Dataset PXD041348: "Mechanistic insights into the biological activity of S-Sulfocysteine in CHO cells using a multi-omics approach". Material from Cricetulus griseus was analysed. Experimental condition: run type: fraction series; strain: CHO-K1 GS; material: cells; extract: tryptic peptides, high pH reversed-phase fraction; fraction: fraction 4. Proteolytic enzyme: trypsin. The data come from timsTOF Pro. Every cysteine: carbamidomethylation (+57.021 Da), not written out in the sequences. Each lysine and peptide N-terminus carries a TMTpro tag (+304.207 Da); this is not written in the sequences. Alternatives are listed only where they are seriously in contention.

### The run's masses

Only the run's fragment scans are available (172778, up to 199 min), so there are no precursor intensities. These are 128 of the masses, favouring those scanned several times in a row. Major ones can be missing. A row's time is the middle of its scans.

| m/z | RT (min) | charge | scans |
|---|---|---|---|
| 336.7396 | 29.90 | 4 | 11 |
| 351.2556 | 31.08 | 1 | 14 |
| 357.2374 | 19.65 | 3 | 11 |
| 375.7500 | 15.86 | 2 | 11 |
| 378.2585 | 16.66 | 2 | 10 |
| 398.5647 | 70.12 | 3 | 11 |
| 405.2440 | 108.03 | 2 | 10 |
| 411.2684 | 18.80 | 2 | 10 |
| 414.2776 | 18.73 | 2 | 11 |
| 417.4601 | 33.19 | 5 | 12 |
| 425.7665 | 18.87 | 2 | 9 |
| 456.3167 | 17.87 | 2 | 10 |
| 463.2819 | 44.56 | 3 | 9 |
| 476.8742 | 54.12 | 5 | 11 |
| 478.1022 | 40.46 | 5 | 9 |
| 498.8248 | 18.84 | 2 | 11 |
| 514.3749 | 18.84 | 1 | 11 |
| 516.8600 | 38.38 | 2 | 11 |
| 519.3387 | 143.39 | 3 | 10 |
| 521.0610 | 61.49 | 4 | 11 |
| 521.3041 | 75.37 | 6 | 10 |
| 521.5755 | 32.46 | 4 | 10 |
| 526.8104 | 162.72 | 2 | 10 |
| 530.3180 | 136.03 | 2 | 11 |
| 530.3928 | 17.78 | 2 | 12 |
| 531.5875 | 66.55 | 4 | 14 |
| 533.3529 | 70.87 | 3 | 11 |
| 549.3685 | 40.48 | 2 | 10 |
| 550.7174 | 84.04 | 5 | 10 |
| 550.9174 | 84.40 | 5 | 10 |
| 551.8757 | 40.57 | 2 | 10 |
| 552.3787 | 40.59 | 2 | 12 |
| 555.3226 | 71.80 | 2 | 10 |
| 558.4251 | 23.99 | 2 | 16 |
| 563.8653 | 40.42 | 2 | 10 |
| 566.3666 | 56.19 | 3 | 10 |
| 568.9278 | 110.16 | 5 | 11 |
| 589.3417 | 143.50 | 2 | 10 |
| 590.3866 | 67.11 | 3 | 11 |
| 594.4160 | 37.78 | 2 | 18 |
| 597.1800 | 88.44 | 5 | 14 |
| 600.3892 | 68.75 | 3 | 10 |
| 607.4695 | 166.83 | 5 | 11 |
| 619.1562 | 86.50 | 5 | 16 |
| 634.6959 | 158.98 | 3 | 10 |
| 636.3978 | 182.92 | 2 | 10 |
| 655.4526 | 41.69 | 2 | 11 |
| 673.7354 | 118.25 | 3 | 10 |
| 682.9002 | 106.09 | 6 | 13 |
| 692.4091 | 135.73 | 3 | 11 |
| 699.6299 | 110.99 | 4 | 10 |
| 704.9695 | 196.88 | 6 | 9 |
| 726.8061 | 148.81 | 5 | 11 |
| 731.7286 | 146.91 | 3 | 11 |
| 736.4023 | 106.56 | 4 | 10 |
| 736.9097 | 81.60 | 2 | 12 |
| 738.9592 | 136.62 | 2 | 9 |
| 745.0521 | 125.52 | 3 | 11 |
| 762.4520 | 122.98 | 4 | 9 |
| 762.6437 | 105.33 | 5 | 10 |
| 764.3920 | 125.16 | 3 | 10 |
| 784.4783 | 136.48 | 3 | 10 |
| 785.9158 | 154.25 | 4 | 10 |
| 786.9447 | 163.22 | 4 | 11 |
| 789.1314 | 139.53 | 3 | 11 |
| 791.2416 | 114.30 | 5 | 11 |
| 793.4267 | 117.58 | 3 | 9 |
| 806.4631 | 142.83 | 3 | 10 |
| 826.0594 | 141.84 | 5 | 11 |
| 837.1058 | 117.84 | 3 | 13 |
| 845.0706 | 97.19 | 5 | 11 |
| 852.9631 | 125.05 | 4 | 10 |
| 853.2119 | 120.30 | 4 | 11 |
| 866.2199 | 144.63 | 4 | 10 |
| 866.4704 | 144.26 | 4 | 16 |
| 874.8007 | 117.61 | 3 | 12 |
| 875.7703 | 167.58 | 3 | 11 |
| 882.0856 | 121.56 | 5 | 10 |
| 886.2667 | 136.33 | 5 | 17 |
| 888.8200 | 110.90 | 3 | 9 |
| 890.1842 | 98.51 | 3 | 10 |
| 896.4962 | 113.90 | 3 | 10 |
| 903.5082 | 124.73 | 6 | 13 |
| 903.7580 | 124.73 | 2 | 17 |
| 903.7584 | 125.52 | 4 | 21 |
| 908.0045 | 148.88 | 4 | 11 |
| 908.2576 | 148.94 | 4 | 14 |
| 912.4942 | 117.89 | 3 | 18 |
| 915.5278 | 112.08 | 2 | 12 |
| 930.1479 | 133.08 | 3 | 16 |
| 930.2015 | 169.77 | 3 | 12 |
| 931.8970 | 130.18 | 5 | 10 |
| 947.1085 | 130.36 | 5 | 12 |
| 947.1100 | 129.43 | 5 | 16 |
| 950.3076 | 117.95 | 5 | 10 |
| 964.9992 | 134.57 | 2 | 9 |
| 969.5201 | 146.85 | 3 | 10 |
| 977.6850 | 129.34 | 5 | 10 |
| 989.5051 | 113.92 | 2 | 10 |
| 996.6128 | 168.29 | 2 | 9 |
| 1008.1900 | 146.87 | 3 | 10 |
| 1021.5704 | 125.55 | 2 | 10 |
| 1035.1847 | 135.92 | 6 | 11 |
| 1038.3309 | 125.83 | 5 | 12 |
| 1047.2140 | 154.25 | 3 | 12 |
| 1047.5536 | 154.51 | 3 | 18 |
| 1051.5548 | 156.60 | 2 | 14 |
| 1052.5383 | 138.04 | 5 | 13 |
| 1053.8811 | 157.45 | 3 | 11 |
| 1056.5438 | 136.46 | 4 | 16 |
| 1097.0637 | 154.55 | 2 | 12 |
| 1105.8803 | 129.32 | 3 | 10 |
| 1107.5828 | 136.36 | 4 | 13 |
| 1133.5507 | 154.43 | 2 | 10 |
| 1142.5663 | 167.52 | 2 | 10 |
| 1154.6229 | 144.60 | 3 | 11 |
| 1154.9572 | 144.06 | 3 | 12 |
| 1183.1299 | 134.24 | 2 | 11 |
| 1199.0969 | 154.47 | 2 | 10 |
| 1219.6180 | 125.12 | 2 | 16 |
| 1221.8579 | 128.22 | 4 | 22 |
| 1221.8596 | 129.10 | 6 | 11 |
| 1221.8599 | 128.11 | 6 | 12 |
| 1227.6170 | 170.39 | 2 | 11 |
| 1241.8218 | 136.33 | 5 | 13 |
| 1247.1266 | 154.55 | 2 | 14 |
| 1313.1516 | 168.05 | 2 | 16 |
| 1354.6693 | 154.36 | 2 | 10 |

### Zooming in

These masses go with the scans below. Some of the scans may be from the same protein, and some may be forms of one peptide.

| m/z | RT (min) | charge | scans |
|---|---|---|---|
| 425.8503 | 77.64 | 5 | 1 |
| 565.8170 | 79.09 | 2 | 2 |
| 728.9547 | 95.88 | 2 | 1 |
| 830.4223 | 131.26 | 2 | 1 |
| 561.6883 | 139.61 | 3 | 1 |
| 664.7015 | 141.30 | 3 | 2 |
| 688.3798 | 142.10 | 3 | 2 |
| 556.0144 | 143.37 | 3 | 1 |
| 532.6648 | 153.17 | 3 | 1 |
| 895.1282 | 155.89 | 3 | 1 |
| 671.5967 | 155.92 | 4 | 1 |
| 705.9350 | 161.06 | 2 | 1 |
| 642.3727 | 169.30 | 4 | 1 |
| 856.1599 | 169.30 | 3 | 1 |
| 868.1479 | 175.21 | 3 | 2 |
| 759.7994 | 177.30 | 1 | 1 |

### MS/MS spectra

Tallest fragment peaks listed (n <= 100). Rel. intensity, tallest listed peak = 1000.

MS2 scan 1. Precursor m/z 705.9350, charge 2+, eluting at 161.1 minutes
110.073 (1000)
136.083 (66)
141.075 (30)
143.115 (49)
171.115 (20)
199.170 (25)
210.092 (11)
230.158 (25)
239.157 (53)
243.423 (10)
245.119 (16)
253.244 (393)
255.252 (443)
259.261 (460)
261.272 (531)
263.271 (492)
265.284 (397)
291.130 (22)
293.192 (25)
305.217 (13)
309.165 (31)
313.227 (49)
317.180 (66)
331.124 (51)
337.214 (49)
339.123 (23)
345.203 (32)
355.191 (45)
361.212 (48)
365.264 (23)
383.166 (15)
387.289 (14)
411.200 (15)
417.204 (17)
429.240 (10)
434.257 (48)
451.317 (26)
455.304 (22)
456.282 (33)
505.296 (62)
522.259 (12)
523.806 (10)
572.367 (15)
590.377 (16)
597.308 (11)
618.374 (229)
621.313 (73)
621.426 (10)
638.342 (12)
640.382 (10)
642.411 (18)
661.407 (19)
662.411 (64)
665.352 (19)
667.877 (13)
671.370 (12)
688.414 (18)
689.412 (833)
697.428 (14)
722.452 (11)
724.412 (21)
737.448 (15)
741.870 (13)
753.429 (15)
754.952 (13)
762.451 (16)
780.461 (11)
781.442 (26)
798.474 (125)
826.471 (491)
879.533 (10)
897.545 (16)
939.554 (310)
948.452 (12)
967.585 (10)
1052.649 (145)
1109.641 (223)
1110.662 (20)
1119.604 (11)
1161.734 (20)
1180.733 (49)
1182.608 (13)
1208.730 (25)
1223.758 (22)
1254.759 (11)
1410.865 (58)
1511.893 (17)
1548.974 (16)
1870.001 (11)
Candidate sequences:
1) EAIAHLLGVAL [0.99]
Fragment ions: H immonium at 110.073, b1 at 434.257, b2 at 505.296, a3 at 590.377, b3 at 618.374, b10++ at 640.382, b4 at 689.412, prec-NH3++ at 697.428, y7 at 722.452, a5 at 798.474, b5 at 826.471, b6 at 939.554, b7 at 1052.649, a9 at 1180.733, b9 at 1208.730, prec at 1410.865

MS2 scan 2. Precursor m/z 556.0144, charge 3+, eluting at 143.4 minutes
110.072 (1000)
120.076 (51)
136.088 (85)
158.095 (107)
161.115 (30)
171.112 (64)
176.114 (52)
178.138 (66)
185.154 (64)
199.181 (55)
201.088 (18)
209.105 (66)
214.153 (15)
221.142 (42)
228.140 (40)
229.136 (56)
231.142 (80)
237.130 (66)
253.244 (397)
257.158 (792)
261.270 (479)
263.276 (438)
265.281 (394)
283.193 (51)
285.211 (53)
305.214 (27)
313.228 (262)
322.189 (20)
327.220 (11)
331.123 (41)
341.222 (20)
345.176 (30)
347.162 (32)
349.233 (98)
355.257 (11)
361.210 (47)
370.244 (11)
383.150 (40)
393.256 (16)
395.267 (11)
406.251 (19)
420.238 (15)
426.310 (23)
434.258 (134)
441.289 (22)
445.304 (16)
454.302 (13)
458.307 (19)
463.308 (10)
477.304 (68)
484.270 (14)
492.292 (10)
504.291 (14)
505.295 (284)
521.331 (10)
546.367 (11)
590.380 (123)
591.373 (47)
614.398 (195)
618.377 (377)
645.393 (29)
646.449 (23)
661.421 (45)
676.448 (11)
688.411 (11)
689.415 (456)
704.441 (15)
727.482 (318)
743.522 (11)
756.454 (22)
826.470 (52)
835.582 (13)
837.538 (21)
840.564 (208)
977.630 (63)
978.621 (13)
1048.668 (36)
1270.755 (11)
Relative to scan 1, the neutral mass is about 255.17 Da heavier. The peaks in common include that scan's b1, b2, b3, b4 and b5. Moved by the same mass: that scan's y7 to 977.630 (y9 here).
Candidate sequences:
1) EAIAHLLGVALVR [0.99]
Fragment ions: H immonium at 110.072, y1-NH3 at 158.095, int(LG) at 171.112, int(AH) at 209.105, y4-NH3++ at 221.142, y2-NH3 at 257.158, whole tag at 305.214, int(IAH) at 322.189, y3-NH3 at 370.244, b1 at 434.258, y4-NH3 at 441.289, y4 at 458.307, a2 at 477.304, b2 at 505.295, a3 at 590.380, y6 at 614.398, b3 at 618.377, a4 at 661.421, b4 at 689.415, y7 at 727.482, b5 at 826.470, y8 at 840.564, y9 at 977.630, y10 at 1048.668

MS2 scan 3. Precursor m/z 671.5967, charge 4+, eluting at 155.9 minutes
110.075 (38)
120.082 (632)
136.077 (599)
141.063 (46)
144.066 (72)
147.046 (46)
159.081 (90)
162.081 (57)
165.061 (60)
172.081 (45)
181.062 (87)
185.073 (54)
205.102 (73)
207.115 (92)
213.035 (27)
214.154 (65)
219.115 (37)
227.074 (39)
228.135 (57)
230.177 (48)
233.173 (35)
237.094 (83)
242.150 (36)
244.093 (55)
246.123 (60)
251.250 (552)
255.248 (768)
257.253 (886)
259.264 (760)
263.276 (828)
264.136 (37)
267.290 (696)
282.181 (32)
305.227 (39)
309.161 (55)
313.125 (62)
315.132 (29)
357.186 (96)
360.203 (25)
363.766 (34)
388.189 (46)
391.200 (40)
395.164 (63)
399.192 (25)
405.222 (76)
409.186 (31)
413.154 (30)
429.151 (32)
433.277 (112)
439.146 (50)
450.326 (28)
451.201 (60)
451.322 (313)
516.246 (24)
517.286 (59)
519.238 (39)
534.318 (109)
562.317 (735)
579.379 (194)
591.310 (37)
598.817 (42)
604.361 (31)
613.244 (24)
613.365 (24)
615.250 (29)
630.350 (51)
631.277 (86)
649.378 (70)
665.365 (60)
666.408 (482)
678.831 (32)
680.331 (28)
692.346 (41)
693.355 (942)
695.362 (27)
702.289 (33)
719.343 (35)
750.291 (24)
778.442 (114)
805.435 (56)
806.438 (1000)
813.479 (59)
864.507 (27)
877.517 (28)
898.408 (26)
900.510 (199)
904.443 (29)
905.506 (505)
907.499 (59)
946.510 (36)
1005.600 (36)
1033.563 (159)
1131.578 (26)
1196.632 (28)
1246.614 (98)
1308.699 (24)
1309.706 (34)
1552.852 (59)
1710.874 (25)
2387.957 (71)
Candidate sequences:
1) QEMLVQYLQDACSFSQK [0.99]
Fragment ions: F immonium at 120.082, Y immonium at 136.077, int(LQ-CO) at 214.154, int(VQ) at 228.135, int(LQ) at 242.150, int(QD) at 244.093, int(QDA) at 315.132, int(VQY) at 391.200, b1 at 433.277, y1 at 451.322, a2 at 534.318, b2 at 562.317, y2 at 579.379, y3-NH3 at 649.378, a3 at 665.365, y3 at 666.408, y9-H2O++ at 678.831, b3 at 693.355, a4 at 778.442, b4 at 806.438, y4 at 813.479, a5 at 877.517, y5 at 900.510, b5 at 905.506, b6 at 1033.563, y7 at 1131.578, b7 at 1196.632, y8 at 1246.614, b8 at 1309.706

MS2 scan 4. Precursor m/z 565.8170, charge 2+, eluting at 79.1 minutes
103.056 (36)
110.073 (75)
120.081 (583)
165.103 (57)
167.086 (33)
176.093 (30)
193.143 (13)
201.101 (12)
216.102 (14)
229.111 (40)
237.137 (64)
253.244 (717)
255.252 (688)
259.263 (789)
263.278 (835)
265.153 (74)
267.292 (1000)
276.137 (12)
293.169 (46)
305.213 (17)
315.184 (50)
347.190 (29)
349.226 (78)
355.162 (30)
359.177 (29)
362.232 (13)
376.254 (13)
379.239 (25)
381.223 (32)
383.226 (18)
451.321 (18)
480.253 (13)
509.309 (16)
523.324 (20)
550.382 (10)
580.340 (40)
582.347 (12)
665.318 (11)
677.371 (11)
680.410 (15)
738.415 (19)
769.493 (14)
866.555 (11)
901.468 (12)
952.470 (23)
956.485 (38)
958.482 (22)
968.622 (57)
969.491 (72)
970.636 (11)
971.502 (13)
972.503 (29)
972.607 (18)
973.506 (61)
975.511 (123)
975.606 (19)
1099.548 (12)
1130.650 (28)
Candidate sequences:
1) AFQSAFR [0.90]
Fragment ions: F immonium at 120.081, whole tag at 305.213, b1 at 376.254, y4 at 480.253, b2 at 523.324, b4 at 738.415

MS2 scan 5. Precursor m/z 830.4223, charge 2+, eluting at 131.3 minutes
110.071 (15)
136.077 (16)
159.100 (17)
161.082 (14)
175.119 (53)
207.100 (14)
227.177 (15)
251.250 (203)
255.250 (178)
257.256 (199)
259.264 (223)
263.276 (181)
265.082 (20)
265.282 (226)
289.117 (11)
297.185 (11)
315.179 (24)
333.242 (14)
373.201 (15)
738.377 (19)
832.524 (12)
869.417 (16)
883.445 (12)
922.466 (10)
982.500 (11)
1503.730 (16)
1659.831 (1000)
Candidate sequences:
1) CSSVMLLGMMAR [0.90]
Fragment ions: y1 at 175.119, b4 at 738.377, b5 at 869.417, y8 at 922.466, b6 at 982.500, prec at 1659.831

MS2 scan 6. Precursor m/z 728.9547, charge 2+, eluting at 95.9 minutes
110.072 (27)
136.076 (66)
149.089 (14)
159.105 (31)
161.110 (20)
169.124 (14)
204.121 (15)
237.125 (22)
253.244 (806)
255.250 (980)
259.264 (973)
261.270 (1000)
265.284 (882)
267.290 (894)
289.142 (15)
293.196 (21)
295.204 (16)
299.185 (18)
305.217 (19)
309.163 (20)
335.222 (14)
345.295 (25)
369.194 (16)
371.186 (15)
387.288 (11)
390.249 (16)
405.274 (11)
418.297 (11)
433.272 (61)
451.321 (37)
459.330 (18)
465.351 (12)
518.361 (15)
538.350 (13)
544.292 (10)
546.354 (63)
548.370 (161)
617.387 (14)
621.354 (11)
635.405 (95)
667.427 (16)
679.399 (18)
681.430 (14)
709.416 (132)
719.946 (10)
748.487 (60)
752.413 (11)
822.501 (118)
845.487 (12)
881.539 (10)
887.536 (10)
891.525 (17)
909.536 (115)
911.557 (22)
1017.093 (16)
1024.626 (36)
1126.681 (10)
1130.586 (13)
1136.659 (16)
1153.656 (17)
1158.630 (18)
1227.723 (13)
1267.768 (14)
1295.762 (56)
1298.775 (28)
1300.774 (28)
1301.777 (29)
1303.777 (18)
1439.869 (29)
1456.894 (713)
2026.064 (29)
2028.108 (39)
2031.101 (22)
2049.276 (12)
Candidate sequences:
1) QLYLSPK [0.90]
Fragment ions: Y immonium at 136.076, a1 at 405.274, b1 at 433.272, y1 at 451.321, a2 at 518.361, b2 at 546.354, y2 at 548.370, y3-H2O at 617.387, y3 at 635.405, a3 at 681.430, b3 at 709.416, prec-H2O++ at 719.946, y4 at 748.487, b4 at 822.501, a5 at 881.539, b5-H2O at 891.525, b5 at 909.536, y5 at 911.557, y6 at 1024.626, prec at 1456.894

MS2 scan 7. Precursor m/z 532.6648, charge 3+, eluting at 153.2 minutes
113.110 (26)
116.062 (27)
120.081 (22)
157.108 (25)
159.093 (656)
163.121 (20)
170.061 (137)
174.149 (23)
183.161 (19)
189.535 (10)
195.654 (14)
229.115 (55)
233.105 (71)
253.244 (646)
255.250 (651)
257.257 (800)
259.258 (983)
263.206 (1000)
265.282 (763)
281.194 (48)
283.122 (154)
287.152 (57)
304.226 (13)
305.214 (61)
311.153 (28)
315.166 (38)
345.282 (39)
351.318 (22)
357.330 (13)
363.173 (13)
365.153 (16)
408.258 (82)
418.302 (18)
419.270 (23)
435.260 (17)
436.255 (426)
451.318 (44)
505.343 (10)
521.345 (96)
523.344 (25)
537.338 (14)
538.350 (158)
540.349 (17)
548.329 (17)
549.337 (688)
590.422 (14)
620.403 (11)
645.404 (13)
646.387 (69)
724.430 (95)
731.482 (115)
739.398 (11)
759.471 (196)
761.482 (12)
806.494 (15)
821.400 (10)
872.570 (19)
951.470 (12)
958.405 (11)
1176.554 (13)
Candidate sequences:
1) MLPLIWSK [0.99]
Fragment ions: W immonium at 159.093, whole tag at 305.214, a1 at 408.258, b1 at 436.255, y1 at 451.318, a2 at 521.345, y2 at 538.350, b2 at 549.337, b3 at 646.387, y3 at 724.430, a4 at 731.482, b4 at 759.471

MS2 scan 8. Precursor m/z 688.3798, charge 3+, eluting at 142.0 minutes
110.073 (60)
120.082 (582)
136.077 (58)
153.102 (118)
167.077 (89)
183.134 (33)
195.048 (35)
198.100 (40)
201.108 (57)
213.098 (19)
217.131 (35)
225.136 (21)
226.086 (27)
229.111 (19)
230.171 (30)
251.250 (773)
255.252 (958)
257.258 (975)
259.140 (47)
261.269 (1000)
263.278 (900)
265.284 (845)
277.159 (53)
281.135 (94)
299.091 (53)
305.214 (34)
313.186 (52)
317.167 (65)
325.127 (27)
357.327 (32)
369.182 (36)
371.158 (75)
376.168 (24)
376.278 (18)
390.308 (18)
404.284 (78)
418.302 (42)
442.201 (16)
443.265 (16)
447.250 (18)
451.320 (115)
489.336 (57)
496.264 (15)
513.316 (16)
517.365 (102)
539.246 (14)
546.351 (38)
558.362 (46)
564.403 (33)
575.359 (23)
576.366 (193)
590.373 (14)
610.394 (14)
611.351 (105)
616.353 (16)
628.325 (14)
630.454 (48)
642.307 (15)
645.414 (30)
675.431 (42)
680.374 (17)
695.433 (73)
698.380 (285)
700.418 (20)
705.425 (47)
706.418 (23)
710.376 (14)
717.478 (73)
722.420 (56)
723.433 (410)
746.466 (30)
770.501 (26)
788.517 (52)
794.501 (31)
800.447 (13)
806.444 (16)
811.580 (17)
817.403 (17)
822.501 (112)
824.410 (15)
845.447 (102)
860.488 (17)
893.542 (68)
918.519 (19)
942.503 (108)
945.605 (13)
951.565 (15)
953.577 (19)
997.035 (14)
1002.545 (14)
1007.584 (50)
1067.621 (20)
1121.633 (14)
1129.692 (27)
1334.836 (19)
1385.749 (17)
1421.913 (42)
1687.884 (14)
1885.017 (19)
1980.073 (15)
Candidate sequences:
1) LASFVANNPFSCK [0.99]
Fragment ions: F immonium at 120.082, whole tag at 305.214, a1 at 390.308, b1 at 418.302, y1 at 451.320, b2 at 489.336, b3-H2O at 558.362, b3 at 576.366, y2 at 611.351, y3-H2O at 680.374, y3 at 698.380, b4-H2O at 705.425, b4 at 723.433, b5 at 822.501, y4 at 845.447, b6 at 893.542, y5 at 942.503, b7 at 1007.584, b8 at 1121.633

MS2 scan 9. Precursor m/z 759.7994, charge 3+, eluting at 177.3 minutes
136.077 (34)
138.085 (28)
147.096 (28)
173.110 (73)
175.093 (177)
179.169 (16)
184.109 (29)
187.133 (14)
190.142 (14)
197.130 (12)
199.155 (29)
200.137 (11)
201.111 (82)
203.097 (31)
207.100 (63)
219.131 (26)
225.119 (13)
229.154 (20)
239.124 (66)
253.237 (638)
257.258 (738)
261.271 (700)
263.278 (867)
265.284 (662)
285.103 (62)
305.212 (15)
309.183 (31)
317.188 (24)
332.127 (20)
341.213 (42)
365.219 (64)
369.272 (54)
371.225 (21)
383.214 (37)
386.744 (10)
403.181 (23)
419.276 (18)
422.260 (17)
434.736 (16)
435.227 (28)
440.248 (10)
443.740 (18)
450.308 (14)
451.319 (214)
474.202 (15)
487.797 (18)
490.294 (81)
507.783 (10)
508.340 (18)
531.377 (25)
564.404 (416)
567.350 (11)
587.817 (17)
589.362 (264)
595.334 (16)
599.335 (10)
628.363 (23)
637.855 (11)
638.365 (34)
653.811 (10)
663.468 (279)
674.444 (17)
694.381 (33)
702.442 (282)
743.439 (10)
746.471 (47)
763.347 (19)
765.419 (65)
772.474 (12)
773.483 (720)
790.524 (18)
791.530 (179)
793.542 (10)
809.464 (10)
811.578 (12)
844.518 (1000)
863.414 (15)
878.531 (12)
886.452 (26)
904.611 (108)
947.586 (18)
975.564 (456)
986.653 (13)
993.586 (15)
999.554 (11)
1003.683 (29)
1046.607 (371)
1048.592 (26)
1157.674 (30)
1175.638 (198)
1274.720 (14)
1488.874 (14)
Candidate sequences:
1) NAVLAAMAEVVLQVLK [0.99]
Fragment ions: whole tag at 305.212, int(MAE) at 332.127, y1 at 451.319, b2 at 490.294, y2 at 564.404, b3 at 589.362, y3 at 663.468, b4 at 702.442, b5 at 773.483, y4 at 791.530, b6 at 844.518, y5 at 904.611, b7 at 975.564, y6-NH3 at 986.653, y6 at 1003.683, b8 at 1046.607, b9 at 1175.638, b10 at 1274.720

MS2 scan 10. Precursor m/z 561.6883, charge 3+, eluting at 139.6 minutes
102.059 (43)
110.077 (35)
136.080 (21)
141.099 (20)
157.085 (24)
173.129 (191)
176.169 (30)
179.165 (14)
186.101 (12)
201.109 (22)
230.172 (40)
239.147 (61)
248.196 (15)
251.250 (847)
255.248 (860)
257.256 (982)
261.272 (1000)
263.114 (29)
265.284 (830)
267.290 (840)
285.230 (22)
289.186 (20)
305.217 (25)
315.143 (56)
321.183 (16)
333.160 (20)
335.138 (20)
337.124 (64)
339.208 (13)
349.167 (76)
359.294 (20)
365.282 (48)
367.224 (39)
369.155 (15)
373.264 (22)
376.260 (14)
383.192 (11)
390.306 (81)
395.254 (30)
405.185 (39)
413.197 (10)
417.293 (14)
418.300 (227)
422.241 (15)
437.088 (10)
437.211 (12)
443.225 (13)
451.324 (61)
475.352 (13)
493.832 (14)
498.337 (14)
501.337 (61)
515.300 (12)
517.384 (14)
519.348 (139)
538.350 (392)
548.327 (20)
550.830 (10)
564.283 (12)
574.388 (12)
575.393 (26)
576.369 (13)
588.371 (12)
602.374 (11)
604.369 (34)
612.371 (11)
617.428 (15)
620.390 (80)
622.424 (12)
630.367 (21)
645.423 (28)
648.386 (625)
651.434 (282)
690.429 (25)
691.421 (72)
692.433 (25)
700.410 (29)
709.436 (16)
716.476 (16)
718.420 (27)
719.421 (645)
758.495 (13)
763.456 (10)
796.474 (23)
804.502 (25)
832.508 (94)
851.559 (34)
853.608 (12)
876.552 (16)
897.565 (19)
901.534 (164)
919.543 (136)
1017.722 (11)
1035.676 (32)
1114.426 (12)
Candidate sequences:
1) ITEAISIISK [0.99]
Fragment ions: whole tag at 305.217, a1 at 390.306, b1 at 418.300, y1 at 451.324, b2-H2O at 501.337, b2 at 519.348, y2 at 538.350, a3 at 620.390, b3-H2O at 630.367, b3 at 648.386, y3 at 651.434, b4 at 719.421, b5 at 832.508, y5 at 851.559, b6-H2O at 901.534, b6 at 919.543, y7 at 1035.676

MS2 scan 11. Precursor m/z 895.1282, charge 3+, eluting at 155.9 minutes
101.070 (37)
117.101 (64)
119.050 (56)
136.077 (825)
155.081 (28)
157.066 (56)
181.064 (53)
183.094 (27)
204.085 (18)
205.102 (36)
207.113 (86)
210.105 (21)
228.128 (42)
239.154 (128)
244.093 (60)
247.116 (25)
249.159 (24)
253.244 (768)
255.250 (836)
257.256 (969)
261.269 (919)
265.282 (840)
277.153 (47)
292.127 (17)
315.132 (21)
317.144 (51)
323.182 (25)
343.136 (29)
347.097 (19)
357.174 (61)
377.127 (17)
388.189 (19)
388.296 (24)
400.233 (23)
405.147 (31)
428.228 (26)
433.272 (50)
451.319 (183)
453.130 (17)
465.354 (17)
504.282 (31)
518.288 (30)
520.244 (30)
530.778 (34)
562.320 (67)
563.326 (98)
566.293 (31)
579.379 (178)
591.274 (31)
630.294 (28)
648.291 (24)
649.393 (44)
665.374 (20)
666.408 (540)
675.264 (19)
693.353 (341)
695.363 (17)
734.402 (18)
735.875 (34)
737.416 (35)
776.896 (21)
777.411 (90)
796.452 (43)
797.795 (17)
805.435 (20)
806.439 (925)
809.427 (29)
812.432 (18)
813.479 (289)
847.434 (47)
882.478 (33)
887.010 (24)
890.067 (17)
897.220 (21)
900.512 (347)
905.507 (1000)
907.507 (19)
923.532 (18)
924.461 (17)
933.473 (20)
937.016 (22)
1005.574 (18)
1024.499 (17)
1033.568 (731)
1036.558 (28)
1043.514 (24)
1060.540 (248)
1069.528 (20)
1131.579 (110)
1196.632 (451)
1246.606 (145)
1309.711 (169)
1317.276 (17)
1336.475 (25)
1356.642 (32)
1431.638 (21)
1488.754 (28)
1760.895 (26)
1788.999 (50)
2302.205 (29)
Same neutral mass as scan 3, at another charge and at about the same time. Shared peaks include that scan's b8, y1, y2, y3, y4, y5, y7 and y8.
Candidate sequences:
1) QEMLVQYLQDACSFSQK [0.99]
Fragment ions: Q immonium at 101.070, Y immonium at 136.077, int(QD) at 244.093, int(YL-CO) at 249.159, int(YL) at 277.153, int(QY) at 292.127, int(QDA) at 315.132, int(LQD) at 357.174, b1 at 433.272, y1 at 451.319, int(LVQY) at 504.282, int(YLQD) at 520.244, y6++ at 530.778, b2 at 562.320, y7++ at 566.293, y2 at 579.379, y3 at 666.408, b3 at 693.353, y4-NH3 at 796.452, b4 at 806.439, y4 at 813.479, y5 at 900.512, b5 at 905.507, a6 at 1005.574, b6 at 1033.568, y6-NH3 at 1043.514, y6 at 1060.540, y7 at 1131.579, b7 at 1196.632, y8 at 1246.606, b8 at 1309.711, y9-H2O at 1356.642

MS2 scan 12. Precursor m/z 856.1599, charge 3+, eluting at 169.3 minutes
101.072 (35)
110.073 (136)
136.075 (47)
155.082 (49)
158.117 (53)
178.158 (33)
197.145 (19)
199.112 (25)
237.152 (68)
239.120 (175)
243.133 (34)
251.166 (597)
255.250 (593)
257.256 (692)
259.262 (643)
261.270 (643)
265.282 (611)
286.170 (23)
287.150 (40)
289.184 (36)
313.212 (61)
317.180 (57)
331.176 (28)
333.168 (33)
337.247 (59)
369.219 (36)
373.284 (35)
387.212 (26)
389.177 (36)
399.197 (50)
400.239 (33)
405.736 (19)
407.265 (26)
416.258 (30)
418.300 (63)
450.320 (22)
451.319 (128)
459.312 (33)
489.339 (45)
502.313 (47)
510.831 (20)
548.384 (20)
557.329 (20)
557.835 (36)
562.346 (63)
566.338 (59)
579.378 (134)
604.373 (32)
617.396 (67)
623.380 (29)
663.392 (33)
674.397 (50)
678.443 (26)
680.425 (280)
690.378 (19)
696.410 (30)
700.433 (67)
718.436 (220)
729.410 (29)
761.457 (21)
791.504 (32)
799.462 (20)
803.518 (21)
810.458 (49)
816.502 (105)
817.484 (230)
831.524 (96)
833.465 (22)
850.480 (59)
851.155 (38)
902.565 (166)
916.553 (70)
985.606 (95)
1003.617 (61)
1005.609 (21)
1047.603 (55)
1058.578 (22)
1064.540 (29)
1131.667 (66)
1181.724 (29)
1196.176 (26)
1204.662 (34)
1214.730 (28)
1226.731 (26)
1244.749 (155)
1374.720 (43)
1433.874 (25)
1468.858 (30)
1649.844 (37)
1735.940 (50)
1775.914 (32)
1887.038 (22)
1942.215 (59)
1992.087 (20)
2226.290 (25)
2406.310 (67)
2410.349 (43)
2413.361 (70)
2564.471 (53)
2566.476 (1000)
Candidate sequences:
1) LAQTLATQLFQMVHTQK [0.99]
Fragment ions: Q immonium at 101.072, H immonium at 110.073, y4-H2O++ at 400.239, b1 at 418.300, y1 at 451.319, b2 at 489.339, y2-NH3 at 562.346, y2 at 579.378, b3 at 617.396, y3-NH3 at 663.392, y3 at 680.425, b4-H2O at 700.433, b4 at 718.436, y4-H2O at 799.462, y4 at 817.484, b5 at 831.524, prec-NH3+++ at 850.480, b6 at 902.565, y5 at 916.553, b7-H2O at 985.606, b7 at 1003.617, y6 at 1047.603, b16++ at 1058.578, b8 at 1131.667, b9-H2O at 1226.731, b9 at 1244.749, y12 at 1735.940, b14 at 1887.038, prec at 2566.476

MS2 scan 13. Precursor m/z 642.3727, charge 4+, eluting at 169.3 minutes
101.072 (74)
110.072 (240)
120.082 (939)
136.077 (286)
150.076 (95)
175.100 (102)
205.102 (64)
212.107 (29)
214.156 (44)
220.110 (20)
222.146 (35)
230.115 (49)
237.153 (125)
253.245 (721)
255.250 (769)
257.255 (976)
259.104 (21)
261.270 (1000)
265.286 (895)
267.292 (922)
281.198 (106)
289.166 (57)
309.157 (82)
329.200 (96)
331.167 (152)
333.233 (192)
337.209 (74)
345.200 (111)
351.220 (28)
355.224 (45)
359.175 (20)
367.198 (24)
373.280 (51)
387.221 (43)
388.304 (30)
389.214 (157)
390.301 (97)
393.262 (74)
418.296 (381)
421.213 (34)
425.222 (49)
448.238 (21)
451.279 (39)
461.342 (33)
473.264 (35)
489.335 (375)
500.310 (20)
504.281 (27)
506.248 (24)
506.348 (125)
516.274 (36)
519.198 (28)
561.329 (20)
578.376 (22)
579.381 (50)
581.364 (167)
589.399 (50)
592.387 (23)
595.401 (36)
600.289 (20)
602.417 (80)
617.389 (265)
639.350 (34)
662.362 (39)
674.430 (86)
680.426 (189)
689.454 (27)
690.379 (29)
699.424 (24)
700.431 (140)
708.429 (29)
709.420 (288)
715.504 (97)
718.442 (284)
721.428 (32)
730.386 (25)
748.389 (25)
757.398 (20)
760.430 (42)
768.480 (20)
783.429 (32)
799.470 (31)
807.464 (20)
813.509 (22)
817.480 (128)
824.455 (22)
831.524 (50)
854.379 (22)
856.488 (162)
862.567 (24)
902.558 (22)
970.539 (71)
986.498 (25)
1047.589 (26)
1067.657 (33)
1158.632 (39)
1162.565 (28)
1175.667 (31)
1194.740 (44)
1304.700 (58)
Same neutral mass as scan 12, at another charge and at about the same time. The peaks in common include that scan's b3, b4, b5, b6, y2, y3, y4 and y6.
Candidate sequences:
1) LAQTLATQLFQMVHTQK [0.99]
Fragment ions: Q immonium at 101.072, H immonium at 110.072, F immonium at 120.082, int(QMV) at 359.175, int(TLAT) at 387.221, a1 at 390.301, b1 at 418.296, a2 at 461.342, b2 at 489.335, y2 at 579.381, a3 at 589.399, b3 at 617.389, y3 at 680.426, b4-H2O at 700.431, b4 at 718.442, y4-H2O at 799.470, b5-H2O at 813.509, y4 at 817.480, y11-NH3++ at 824.455, b5 at 831.524, b6 at 902.558, y6 at 1047.589, y7-NH3 at 1158.632, y7 at 1175.667, y8-H2O at 1304.700

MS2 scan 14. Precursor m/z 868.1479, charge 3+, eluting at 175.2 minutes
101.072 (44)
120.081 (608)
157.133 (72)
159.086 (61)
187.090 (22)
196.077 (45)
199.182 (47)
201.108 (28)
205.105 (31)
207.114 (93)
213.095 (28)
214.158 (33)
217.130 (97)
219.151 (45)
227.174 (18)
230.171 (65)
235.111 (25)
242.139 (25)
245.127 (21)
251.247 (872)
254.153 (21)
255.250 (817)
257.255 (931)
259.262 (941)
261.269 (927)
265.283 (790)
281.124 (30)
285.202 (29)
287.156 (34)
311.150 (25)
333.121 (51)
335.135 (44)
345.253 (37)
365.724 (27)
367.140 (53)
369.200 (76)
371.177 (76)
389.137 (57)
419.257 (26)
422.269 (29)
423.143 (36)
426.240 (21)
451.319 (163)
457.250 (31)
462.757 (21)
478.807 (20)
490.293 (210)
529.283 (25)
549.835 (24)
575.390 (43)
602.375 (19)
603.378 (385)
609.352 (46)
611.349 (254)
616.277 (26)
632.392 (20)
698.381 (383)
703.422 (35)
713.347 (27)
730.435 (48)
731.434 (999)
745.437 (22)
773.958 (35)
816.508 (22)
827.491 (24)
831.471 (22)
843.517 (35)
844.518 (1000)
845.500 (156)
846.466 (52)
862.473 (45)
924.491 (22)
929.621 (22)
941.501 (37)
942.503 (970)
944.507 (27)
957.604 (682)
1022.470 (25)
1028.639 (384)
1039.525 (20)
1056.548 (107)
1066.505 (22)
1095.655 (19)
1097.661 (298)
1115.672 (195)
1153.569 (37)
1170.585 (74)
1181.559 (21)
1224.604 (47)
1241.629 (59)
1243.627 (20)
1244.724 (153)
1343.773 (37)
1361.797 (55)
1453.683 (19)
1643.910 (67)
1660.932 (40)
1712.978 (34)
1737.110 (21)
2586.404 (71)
Against scan 8, this peptide measures about 539.30 Da heavier. Recurring here: scan 8's y1, y2, y3 and y5. Shifted by that mass: that scan's b1 to 957.604 (b6 here), b2 to 1028.639 (b7 here), b3 to 1115.672 (b8 here), b5 to 1361.797 (b10 here), b8 to 1660.932 (b13 here).
Candidate sequences:
1) NAIQLLASFVANNPFSCK [0.99]
Fragment ions: Q immonium at 101.072, F immonium at 120.081, int(LL-CO) at 199.182, int(LL) at 227.174, int(PF) at 245.127, b1 at 419.257, y1 at 451.319, b2 at 490.293, b3 at 603.378, y2 at 611.349, y3 at 698.381, b4 at 731.434, b5-NH3 at 827.491, b5 at 844.518, prec-NH3+++ at 862.473, y5-H2O at 924.491, y5 at 942.503, b6 at 957.604, b7 at 1028.639, y6-NH3 at 1039.525, y6 at 1056.548, b8-H2O at 1097.661, b8 at 1115.672, y7-NH3 at 1153.569, y7 at 1170.585, y8-NH3 at 1224.604, y8 at 1241.629, b9-H2O at 1244.724, b10 at 1361.797, b13-NH3 at 1643.910, b13 at 1660.932

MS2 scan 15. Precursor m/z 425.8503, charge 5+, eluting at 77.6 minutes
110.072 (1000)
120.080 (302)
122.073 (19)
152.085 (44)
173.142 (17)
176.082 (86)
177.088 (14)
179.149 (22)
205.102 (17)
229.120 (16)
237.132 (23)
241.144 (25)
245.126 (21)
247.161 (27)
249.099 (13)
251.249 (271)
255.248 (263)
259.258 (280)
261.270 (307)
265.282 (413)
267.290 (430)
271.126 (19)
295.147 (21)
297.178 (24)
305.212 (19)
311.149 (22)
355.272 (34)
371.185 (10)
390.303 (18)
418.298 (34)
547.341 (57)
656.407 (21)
Candidate sequences:
1) IEHSQHLFQIHK [0.60]
2) anything else [0.40]
Fragment ions: H immonium at 110.072, F immonium at 120.080, whole tag at 305.212, a1 at 390.303, b1 at 418.298, b2 at 547.341, a3 at 656.407

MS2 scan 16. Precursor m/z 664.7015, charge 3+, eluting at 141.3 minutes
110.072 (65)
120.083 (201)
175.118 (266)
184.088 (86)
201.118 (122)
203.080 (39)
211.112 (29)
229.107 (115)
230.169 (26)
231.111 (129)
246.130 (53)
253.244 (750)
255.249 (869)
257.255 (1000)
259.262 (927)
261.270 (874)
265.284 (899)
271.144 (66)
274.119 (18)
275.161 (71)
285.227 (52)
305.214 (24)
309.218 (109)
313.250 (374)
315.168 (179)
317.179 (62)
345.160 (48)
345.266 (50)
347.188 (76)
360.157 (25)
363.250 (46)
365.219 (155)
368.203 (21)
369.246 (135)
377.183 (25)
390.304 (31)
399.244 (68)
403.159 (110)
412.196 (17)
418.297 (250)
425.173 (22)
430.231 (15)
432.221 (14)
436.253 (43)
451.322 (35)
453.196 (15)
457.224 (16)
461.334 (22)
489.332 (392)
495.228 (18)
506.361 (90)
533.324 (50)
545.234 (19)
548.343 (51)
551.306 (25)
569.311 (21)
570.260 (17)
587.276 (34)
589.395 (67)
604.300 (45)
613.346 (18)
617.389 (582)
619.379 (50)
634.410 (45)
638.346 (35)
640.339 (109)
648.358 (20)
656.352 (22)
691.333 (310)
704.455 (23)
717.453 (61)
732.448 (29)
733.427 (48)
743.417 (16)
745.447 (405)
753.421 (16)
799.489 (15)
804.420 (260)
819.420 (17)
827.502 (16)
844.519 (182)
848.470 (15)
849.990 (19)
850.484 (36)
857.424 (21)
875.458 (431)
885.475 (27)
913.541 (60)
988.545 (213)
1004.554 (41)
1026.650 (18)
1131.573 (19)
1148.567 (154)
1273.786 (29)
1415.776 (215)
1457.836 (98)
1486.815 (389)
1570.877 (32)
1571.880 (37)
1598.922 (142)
Candidate sequences:
1) LAQQVCLAISNISDR [0.99]
Fragment ions: y1 at 175.118, whole tag at 305.214, int(CLA) at 345.160, y3-NH3 at 360.157, y3 at 377.183, a1 at 390.304, b1 at 418.297, a2 at 461.334, b2 at 489.332, y5-NH3 at 587.276, a3 at 589.395, y5 at 604.300, b3 at 617.389, y6 at 691.333, a4 at 717.453, b4 at 745.447, y7 at 804.420, b5-NH3 at 827.502, b5 at 844.519, y8 at 875.458, y9 at 988.545, b6 at 1004.554, y10 at 1148.567

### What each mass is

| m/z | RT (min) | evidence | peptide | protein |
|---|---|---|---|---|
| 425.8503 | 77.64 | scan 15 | IEHSQHLFQIHK (uncertain) | Arfip1, if the peptide is right |
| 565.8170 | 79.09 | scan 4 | AFQSAFR | Ncapd2 |
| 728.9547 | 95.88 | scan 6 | QLYLSPK | Ncapd2 |
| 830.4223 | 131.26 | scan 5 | CSSVMLLGMMAR | Ncapd2 |
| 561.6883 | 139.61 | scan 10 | ITEAISIISK | Ncapd2 |
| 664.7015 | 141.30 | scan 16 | LAQQVCLAISNISDR | Ncapd2 |
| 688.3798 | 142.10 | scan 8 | LASFVANNPFSCK | Ncapd2 |
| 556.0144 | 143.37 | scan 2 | EAIAHLLGVALVR | Ncapd2 |
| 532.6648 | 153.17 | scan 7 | MLPLIWSK | Ncapd2 |
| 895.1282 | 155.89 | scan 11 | QEMLVQYLQDACSFSQK | Ncapd2 |
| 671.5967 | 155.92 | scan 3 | QEMLVQYLQDACSFSQK | Ncapd2 |
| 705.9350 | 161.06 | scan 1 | EAIAHLLGVAL | Ncapd2 |
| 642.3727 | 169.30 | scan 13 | LAQTLATQLFQMVHTQK | Arfip1 |
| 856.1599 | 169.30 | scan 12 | LAQTLATQLFQMVHTQK | Arfip1 |
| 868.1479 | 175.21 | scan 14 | NAIQLLASFVANNPFSCK | Ncapd2 |
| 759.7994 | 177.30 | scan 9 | NAVLAAMAEVVLQVLK | Ncapd2 |

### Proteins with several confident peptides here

- Scans 1, 2, 3, 4, 5, 6, 7, 8, 9, 10, 11, 14 and 16: 12 peptides of Condensin complex subunit 1 (Ncapd2, A0A9J7GFE8). These scans cover residues 43-49, 221-233, 335-350, 423-440, 608-634, 669-676, 690-696, 763-774 and 802-816 of its 1391 residues.